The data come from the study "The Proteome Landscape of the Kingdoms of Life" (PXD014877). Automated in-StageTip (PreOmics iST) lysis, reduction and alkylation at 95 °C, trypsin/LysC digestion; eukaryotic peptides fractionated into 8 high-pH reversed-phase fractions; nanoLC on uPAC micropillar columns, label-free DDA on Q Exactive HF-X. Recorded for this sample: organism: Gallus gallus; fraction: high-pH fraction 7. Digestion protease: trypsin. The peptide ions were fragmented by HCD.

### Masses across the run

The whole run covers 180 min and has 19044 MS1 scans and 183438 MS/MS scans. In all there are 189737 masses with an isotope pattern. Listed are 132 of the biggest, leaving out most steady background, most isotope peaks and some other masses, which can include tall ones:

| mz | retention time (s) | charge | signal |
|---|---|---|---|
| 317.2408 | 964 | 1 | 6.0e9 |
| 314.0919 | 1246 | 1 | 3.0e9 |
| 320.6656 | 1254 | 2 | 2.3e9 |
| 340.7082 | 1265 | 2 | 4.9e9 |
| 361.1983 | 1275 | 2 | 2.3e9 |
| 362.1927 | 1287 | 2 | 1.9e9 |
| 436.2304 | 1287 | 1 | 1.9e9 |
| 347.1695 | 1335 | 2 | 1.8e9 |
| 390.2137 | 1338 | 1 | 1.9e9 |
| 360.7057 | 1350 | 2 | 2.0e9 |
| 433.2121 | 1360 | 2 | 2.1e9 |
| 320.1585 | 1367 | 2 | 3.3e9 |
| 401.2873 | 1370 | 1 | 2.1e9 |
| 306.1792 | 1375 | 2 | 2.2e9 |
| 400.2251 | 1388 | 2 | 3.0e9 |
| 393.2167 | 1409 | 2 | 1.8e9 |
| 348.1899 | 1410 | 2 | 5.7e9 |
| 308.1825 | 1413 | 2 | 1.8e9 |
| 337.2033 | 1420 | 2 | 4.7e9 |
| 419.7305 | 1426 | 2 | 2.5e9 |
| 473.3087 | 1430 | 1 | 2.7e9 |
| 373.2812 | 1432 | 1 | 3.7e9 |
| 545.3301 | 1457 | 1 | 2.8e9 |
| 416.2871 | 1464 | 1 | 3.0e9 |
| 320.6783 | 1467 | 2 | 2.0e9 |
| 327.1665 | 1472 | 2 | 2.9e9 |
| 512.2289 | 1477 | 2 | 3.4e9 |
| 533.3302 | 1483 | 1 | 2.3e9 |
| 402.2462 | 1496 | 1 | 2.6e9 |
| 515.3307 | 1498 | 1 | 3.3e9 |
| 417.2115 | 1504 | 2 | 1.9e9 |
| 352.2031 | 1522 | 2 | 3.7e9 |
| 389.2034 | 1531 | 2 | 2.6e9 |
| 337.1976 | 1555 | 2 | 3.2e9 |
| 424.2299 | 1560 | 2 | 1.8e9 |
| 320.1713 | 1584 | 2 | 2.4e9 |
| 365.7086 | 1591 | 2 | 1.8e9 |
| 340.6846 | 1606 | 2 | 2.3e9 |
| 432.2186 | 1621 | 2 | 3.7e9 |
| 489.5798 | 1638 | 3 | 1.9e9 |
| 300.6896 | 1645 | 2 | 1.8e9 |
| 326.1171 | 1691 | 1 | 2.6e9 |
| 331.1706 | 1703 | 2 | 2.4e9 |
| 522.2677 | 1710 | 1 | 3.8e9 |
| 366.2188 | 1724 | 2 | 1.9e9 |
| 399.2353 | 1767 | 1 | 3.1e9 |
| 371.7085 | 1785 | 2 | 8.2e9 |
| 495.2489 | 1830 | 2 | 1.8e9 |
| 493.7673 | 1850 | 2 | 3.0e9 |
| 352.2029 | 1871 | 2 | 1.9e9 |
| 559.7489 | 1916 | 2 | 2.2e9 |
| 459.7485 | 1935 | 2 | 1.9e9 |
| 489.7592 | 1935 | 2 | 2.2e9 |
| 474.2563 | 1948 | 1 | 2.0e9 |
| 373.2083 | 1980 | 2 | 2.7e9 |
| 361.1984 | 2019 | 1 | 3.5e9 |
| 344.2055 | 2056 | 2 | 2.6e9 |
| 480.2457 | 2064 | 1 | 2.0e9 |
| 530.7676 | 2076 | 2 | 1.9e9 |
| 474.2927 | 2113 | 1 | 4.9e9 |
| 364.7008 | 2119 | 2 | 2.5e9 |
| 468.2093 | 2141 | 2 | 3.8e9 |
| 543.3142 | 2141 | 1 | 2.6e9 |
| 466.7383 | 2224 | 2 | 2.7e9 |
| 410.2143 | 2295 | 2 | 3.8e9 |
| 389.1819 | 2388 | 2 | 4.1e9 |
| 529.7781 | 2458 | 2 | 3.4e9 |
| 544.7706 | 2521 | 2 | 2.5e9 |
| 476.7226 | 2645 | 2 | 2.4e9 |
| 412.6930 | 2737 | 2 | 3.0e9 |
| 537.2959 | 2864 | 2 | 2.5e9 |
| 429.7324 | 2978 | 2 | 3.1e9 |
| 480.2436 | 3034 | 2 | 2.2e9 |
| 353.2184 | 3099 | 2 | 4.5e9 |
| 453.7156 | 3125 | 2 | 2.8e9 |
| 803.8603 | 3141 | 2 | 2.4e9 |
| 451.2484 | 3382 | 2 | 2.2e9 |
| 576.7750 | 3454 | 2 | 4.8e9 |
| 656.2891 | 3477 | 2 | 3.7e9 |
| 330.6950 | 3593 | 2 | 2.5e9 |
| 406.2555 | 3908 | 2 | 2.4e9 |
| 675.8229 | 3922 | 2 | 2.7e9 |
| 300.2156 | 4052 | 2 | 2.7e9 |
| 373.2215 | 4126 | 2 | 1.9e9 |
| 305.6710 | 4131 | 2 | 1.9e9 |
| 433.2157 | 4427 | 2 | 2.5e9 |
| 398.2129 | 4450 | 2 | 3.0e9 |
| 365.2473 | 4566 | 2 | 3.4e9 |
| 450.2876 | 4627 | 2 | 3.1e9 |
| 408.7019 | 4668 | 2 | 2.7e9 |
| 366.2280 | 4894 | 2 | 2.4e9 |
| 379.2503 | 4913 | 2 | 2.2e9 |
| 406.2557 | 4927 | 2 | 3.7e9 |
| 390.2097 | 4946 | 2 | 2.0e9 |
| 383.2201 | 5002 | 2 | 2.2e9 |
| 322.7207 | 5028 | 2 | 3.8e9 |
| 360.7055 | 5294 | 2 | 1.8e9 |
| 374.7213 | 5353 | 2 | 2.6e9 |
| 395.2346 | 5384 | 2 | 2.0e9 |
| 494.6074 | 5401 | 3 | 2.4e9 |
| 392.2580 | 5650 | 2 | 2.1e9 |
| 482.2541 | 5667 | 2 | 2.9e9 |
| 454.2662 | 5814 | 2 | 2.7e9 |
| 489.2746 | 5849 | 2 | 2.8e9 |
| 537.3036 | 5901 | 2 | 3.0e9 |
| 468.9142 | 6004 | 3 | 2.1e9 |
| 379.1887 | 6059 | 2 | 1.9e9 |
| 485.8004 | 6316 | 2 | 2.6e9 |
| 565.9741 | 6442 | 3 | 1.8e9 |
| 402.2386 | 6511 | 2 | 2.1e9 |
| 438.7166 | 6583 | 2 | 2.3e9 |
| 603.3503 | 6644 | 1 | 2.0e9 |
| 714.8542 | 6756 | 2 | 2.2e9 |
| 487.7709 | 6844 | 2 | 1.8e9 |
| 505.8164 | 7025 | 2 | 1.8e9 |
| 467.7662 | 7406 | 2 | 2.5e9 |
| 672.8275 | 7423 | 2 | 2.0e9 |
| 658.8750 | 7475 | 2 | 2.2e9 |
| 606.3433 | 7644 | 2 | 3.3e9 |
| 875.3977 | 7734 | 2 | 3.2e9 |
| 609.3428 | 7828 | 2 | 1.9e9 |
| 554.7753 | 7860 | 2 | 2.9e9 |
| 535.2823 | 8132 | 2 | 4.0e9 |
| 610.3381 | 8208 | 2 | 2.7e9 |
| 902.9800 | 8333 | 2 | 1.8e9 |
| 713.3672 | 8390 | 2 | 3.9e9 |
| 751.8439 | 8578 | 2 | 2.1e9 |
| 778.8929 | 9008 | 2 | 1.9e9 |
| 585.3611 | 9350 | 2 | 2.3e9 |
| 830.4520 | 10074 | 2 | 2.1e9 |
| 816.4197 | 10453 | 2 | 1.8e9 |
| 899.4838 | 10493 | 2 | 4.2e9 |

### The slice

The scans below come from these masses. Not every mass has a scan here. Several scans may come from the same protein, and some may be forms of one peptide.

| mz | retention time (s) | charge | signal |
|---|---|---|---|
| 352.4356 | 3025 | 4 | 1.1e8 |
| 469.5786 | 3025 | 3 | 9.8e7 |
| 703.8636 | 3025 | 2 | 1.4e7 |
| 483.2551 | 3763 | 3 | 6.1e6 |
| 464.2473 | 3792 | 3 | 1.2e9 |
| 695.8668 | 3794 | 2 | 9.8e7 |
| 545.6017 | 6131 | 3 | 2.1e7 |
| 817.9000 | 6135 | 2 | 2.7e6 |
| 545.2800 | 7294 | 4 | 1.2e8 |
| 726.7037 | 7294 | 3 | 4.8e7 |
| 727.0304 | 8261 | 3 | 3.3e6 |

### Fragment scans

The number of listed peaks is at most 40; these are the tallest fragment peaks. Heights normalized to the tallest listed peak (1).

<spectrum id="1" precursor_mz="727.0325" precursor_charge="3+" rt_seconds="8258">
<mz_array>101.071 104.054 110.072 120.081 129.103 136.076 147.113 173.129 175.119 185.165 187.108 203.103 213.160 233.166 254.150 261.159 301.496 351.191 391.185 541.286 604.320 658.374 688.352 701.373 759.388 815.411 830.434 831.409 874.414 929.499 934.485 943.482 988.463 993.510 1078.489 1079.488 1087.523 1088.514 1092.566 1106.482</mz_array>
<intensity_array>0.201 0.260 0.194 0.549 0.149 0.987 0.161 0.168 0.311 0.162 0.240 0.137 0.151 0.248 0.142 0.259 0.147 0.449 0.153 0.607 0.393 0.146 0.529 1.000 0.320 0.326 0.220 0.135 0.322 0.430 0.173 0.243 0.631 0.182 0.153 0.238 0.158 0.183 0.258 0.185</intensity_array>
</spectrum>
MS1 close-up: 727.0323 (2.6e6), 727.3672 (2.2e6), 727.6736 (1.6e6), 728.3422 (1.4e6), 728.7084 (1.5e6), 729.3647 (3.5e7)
Leading candidate: ASLSK[Carboxymethyl]LGDVYVNDAFGTAHR, fair
Annotated peaks: 110.07 is Imm-H; 120.08 is Imm-F; 136.08 is Imm-Y; 175.12 is y(1); 254.15 is b(3)-H2O; 541.29 is y(5); 658.37 is b(6); 688.35 is y(6); 759.39 is y(7); 830.43 is b(8); 874.41 is y(8); 929.50 is b(9); 988.46 is y(9); 1087.52 is y(10); 1092.57 is b(10)

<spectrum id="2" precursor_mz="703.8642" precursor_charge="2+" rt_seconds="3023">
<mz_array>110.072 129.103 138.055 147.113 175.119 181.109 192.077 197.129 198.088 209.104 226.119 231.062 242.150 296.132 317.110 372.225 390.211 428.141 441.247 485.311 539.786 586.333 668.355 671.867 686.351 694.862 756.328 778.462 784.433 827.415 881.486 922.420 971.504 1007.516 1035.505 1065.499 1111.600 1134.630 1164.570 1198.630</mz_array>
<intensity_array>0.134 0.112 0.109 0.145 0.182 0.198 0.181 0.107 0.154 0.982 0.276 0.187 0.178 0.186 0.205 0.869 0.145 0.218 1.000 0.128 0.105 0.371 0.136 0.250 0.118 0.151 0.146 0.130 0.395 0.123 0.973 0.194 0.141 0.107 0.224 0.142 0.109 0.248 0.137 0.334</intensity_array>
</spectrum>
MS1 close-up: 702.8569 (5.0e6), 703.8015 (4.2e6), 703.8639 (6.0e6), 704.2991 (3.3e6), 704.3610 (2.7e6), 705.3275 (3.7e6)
Leading candidate: AHSSM[Oxidation]VGVHLPQK, firm
Annotated peaks: 110.07 is Imm-H; 129.10 is y(1)-H2O; 147.11 is y(1); 181.11 is a(2); 209.10 is b(2); 296.13 is b(3); 372.23 is y(3); 485.31 is y(4); 668.36 is y(12)²⁺; 671.87 is parent-CH4SO²⁺; 694.86 is parent-H2O²⁺; 778.46 is y(7); 922.42 is b(9); 971.50 is b(10)-CH4SO; 1007.52 is a(10); 1035.51 is b(10); 1111.60 is y(10); 1134.63 is y(11)-CH4SO; 1198.63 is y(11)

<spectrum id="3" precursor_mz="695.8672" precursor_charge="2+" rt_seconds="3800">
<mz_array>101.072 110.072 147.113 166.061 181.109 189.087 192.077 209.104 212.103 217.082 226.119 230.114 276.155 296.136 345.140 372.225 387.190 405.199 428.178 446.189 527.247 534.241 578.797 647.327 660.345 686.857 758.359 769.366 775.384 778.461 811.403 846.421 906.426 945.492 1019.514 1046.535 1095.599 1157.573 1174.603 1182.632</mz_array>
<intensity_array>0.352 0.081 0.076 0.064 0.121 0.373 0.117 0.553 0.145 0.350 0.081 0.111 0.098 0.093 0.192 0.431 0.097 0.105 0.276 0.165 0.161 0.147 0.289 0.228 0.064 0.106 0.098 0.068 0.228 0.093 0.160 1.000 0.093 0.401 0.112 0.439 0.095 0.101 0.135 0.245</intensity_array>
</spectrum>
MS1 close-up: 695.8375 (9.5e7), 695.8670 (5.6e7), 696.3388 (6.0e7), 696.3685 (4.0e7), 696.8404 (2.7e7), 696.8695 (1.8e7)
Against scan 2, this peptide measures about 15.99 Da lighter. Recurring here: scan 2's b(2), b(3), y(1), y(3) and y(7). Moved by the same mass, divided by the ion's charge: scan 2's b(9) to 906.43, b(10) to 1019.51, y(10) to 1095.60, y(11) to 1182.63, y(12)²⁺ to 660.35.
Leading candidate: AHSSMVGVHLPQK, firm
Annotated peaks: 101.07 is Imm-Q; 110.07 is Imm-H; 147.11 is y(1); 181.11 is a(2); 209.10 is b(2); 296.14 is b(3); 372.23 is y(3); 660.35 is y(12)²⁺; 686.86 is parent-H2O²⁺; 769.37 is b(8); 778.46 is y(7); 906.43 is b(9); 1019.51 is b(10); 1095.60 is y(10); 1182.63 is y(11)

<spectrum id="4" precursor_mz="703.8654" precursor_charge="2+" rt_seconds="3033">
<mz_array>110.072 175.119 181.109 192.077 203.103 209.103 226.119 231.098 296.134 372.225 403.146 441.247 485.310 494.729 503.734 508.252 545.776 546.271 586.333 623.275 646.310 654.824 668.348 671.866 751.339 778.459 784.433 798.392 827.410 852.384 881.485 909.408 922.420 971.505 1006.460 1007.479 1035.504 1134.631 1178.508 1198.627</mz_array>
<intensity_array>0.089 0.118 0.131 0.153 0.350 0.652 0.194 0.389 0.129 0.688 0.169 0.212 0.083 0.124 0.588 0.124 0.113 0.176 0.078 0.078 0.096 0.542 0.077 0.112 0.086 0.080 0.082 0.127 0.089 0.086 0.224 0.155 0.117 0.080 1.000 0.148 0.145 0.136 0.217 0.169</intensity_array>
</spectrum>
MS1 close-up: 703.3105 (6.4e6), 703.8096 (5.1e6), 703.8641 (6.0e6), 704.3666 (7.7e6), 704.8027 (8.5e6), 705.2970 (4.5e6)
Same precursor as scan 2 and at about the same time. Shared peaks include scan 2's b(3), b(9), b(10), y(3), y(4), y(7), y(11) and y(12)²⁺.
Leading candidate: AHSSM[Oxidation]VGVHLPQK, firm
Annotated peaks: 110.07 is Imm-H; 181.11 is a(2); 209.10 is b(2); 296.13 is b(3); 372.23 is y(3); 485.31 is y(4); 668.35 is y(12)²⁺; 671.87 is parent-CH4SO²⁺; 778.46 is y(7); 922.42 is b(9); 971.51 is b(10)-CH4SO; 1035.50 is b(10); 1134.63 is y(11)-CH4SO; 1198.63 is y(11)
Another precursor seems to contribute: TEGDPGTQDFGER (2+, m/z 704.80): 175.12 is y(1); 231.10 is b(2); 403.15 is b(4); 508.25 is y(4); 623.28 is y(5); 751.34 is y(6); 852.38 is y(7); 909.41 is y(8); 1006.46 is y(9); 1178.51 is y(11)

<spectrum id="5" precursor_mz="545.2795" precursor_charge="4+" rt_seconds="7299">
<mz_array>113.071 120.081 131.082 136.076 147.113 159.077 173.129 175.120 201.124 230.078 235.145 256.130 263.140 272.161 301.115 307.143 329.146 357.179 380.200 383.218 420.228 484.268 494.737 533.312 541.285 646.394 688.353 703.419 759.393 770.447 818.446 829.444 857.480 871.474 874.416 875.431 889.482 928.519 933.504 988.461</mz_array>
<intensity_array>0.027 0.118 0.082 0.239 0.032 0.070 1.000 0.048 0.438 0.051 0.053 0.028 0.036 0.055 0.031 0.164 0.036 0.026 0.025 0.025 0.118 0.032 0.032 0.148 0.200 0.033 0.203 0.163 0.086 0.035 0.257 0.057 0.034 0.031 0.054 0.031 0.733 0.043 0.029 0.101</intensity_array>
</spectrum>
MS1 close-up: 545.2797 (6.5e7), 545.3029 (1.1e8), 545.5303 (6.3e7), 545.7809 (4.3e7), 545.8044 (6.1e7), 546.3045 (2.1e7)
Leading candidate: ASLSK[Carbamidomethyl]LGDVYVNDAFGTAHR, fair
Annotated peaks: 120.08 is Imm-F; 131.08 is a(2); 136.08 is Imm-Y; 159.08 is b(2); 175.12 is y(1); 272.16 is b(3); 301.12 is internal NDA; 329.15 is internal VND; 380.20 is y(7)²⁺; 383.22 is y(3); 484.27 is y(4); 494.74 is y(9)²⁺; 541.29 is y(5); 688.35 is y(6); 759.39 is y(7); 829.44 is b(8); 874.42 is y(8); 928.52 is b(9); 988.46 is y(9)

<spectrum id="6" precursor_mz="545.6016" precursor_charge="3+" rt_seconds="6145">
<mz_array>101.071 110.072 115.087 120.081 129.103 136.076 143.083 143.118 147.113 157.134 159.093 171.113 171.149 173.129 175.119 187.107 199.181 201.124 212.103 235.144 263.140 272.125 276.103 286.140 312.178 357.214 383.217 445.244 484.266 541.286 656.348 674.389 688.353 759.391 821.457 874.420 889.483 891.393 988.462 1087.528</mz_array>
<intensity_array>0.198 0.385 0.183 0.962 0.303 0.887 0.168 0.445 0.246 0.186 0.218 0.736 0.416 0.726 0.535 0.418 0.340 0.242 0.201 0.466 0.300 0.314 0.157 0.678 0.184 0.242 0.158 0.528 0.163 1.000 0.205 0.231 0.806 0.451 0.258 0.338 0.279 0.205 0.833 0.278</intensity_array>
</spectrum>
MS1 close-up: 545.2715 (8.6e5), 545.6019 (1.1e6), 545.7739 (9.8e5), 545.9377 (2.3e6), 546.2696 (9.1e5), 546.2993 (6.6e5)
Leading candidate: LGDVYVNDAFGTAHR, firm
Annotated peaks: 110.07 is Imm-H; 120.08 is Imm-F; 136.08 is Imm-Y; 143.12 is a(2); 171.11 is b(2); 175.12 is y(1); 235.14 is internal VY-CO; 263.14 is internal VY; 272.13 is internal GDV; 286.14 is b(3); 312.18 is y(2); 383.22 is y(3); 484.27 is y(4); 541.29 is y(5); 688.35 is y(6); 759.39 is y(7); 874.42 is y(8); 988.46 is y(9); 1087.53 is y(10)

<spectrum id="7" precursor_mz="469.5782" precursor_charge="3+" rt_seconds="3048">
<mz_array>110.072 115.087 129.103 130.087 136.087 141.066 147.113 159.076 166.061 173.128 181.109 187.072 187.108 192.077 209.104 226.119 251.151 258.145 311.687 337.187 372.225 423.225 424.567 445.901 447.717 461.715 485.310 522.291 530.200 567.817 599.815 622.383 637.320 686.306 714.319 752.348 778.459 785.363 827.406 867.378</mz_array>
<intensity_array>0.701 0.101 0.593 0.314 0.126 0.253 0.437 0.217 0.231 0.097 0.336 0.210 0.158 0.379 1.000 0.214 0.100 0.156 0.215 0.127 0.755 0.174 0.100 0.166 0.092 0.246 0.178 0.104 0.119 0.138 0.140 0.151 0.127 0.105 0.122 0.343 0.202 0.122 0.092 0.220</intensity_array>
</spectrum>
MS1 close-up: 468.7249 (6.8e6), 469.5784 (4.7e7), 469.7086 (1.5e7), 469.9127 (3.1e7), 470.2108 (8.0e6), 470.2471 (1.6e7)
The same neutral mass as scan 2, in a different charge state and at about the same time. The peaks in common include that scan's b(2), y(1), y(3), y(4) and y(7).
Leading candidate: AHSSM[Oxidation]VGVHLPQK, firm
Annotated peaks: 110.07 is Imm-H; 129.10 is y(1)-H2O; 130.09 is y(1)-NH3; 147.11 is y(1); 181.11 is a(2); 209.10 is b(2); 226.12 is internal PQ; 251.15 is internal HL; 258.15 is y(2)-NH3; 311.69 is y(5)²⁺; 372.23 is y(3); 445.90 is y(12)³⁺; 461.72 is b(9)²⁺; 485.31 is y(4); 530.20 is b(5); 567.82 is y(11)-CH4SO²⁺; 599.82 is y(11)²⁺; 778.46 is y(7); 785.36 is b(8)

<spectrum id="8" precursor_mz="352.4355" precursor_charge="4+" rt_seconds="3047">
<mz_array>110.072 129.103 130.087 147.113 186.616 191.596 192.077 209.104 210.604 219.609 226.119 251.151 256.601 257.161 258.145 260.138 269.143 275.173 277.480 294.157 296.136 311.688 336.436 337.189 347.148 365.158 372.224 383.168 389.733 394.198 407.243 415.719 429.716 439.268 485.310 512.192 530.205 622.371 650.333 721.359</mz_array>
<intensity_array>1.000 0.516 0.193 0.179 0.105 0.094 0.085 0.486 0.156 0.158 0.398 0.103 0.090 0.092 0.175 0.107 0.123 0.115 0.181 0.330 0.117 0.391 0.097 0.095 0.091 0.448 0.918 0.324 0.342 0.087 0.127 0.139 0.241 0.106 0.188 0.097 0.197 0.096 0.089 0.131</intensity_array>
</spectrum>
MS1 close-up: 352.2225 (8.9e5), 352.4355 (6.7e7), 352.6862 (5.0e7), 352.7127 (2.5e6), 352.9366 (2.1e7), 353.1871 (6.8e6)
Same neutral mass as scan 7, at another charge and at about the same time. The peaks in common include scan 7's b(2), b(5), y(1), y(3), y(4) and y(5)²⁺.
Leading candidate: AHSSM[Oxidation]VGVHLPQK, firm
Annotated peaks: 110.07 is Imm-H; 129.10 is y(1)-H2O; 130.09 is y(1)-NH3; 147.11 is y(1); 186.62 is y(3)²⁺; 209.10 is b(2); 226.12 is internal PQ; 251.15 is internal HL; 256.60 is b(5)-H2O²⁺; 257.16 is y(2)-H2O; 258.15 is y(2)-NH3; 275.17 is y(2); 294.16 is internal GVH; 296.14 is b(3); 311.69 is y(5)²⁺; 336.44 is parent-CH4SO⁴⁺; 365.16 is b(4)-H2O; 372.22 is y(3); 383.17 is b(4); 389.73 is y(7)²⁺; 407.24 is internal GVHL; 439.27 is y(8)²⁺; 485.31 is y(4); 512.19 is b(5)-H2O; 530.21 is b(5); 622.37 is y(5)

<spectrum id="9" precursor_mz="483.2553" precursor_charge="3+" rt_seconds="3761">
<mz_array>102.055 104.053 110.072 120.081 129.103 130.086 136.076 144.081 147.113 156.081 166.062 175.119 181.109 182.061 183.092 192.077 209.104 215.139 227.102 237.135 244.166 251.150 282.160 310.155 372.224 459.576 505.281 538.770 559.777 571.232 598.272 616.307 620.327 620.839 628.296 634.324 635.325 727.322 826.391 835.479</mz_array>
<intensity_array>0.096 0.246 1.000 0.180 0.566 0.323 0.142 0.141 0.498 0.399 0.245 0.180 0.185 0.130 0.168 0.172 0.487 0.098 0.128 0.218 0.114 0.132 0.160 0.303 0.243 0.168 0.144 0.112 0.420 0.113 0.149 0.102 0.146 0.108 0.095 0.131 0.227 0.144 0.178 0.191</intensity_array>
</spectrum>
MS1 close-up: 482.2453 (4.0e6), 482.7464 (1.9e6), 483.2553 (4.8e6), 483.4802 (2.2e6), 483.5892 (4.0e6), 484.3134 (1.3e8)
Relative to scan 3, this peptide measures about 57.02 Da heavier. Recurring here: scan 3's b(2), y(1) and y(3). Moved by the same mass: that scan's b(8) to 826.39.
Leading candidate: AHSSM[Carbamidomethyl]VGVHLPQK, tentative; or AHSSMVGVH[Carbamidomethyl]LPQK, speculative
Annotated peaks (top candidate): 104.05 is Imm-M; 110.07 is Imm-H; 129.10 is y(1)-H2O; 130.09 is y(1)-NH3; 147.11 is y(1); 181.11 is a(2); 209.10 is b(2); 237.14 is internal VH; 251.15 is internal HL; 372.22 is y(3); 459.58 is y(12)³⁺; 538.77 is b(10)²⁺; 571.23 is b(5); 620.33 is y(11)²⁺; 727.32 is b(7); 826.39 is b(8)

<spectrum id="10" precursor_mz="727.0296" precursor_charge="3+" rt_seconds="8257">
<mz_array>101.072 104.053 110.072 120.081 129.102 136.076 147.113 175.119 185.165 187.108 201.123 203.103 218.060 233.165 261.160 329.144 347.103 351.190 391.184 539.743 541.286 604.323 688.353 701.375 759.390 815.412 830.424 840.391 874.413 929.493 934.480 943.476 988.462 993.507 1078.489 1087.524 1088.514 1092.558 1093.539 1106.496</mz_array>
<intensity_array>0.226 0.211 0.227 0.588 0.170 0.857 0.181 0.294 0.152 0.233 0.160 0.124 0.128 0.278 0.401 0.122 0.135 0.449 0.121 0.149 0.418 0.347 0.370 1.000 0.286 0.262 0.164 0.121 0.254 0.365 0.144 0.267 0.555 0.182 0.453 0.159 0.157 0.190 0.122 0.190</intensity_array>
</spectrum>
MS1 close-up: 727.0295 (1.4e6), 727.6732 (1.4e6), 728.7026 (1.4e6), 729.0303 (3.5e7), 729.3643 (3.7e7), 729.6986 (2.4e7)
Leading candidate: ASLSK[Carboxymethyl]LGDVYVNDAFGTAHR, speculative
Annotated peaks: 110.07 is Imm-H; 120.08 is Imm-F; 136.08 is Imm-Y; 175.12 is y(1); 201.12 is internal SL; 329.14 is internal VND; 541.29 is y(5); 688.35 is y(6); 759.39 is y(7); 830.42 is b(8); 874.41 is y(8); 929.49 is b(9); 988.46 is y(9); 1087.52 is y(10); 1092.56 is b(10)

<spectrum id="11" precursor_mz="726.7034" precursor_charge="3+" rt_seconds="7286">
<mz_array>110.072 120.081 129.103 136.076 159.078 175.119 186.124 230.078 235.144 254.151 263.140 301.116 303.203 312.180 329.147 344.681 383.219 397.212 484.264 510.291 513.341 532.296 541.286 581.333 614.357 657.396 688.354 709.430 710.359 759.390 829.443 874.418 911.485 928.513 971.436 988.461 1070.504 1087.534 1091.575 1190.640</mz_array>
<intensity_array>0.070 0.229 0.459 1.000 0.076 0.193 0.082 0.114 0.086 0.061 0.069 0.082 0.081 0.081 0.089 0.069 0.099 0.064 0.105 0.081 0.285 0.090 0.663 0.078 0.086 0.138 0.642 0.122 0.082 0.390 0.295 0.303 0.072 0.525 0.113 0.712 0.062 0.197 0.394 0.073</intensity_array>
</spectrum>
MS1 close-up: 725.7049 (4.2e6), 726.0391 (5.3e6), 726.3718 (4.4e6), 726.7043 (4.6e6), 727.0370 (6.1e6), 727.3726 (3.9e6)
Relative to scan 6, this peptide measures about 543.31 Da heavier. Shared peaks include scan 6's y(3), y(4), y(5), y(6), y(7), y(8), y(9) and y(10). Moved by the same mass: that scan's b(3) to 829.44 (b(8) here).
Leading candidate: ASLSK[Carbamidomethyl]LGDVYVNDAFGTAHR, fair
Annotated peaks: 110.07 is Imm-H; 120.08 is Imm-F; 136.08 is Imm-Y; 159.08 is b(2); 175.12 is y(1); 230.08 is internal ND; 235.14 is internal VY-CO; 254.15 is b(3)-H2O; 263.14 is internal VY; 301.12 is internal NDA; 312.18 is y(2); 329.15 is internal VND; 344.68 is y(6)²⁺; 383.22 is y(3); 484.26 is y(4); 541.29 is y(5); 657.40 is b(6); 688.35 is y(6); 710.36 is b(13)²⁺; 759.39 is y(7); 829.44 is b(8); 874.42 is y(8); 911.49 is b(9)-NH3; 928.51 is b(9); 971.44 is y(9)-NH3; 988.46 is y(9); 1070.50 is y(10)-NH3; 1087.53 is y(10); 1091.58 is b(10); 1190.64 is b(11)

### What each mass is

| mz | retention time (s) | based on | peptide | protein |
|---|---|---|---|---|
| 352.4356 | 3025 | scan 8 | AHSSM[Oxidation]VGVHLPQK | PGK |
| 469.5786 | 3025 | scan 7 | AHSSM[Oxidation]VGVHLPQK | PGK |
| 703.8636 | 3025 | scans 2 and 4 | AHSSM[Oxidation]VGVHLPQK | PGK |
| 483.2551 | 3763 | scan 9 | AHSSM[Carbamidomethyl]VGVHLPQK (uncertain) | PGK, if the peptide is right |
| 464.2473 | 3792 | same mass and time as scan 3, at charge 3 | AHSSMVGVHLPQK | PGK |
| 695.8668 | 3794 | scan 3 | AHSSMVGVHLPQK | PGK |
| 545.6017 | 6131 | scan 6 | LGDVYVNDAFGTAHR | PGK (or a close relative) |
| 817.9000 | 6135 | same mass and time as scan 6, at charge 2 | LGDVYVNDAFGTAHR | PGK (or a close relative) |
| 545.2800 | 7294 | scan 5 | ASLSK[Carbamidomethyl]LGDVYVNDAFGTAHR (uncertain) | PGK (or a close relative), if the peptide is right |
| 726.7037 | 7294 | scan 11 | ASLSK[Carbamidomethyl]LGDVYVNDAFGTAHR (uncertain) | PGK (or a close relative), if the peptide is right |
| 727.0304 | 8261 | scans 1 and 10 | ASLSK[Carboxymethyl]LGDVYVNDAFGTAHR (uncertain) | PGK (or a close relative), if the peptide is right |

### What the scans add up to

- Scans 2, 3, 4, 6, 7 and 8: 2 peptides of Phosphoglycerate kinase (PGK, P51903). These scans cover residues 157-184 of its 417 residues. 1 of the peptides could also come from a close relative. Scans 1, 5, 9, 10 and 11 may belong here too.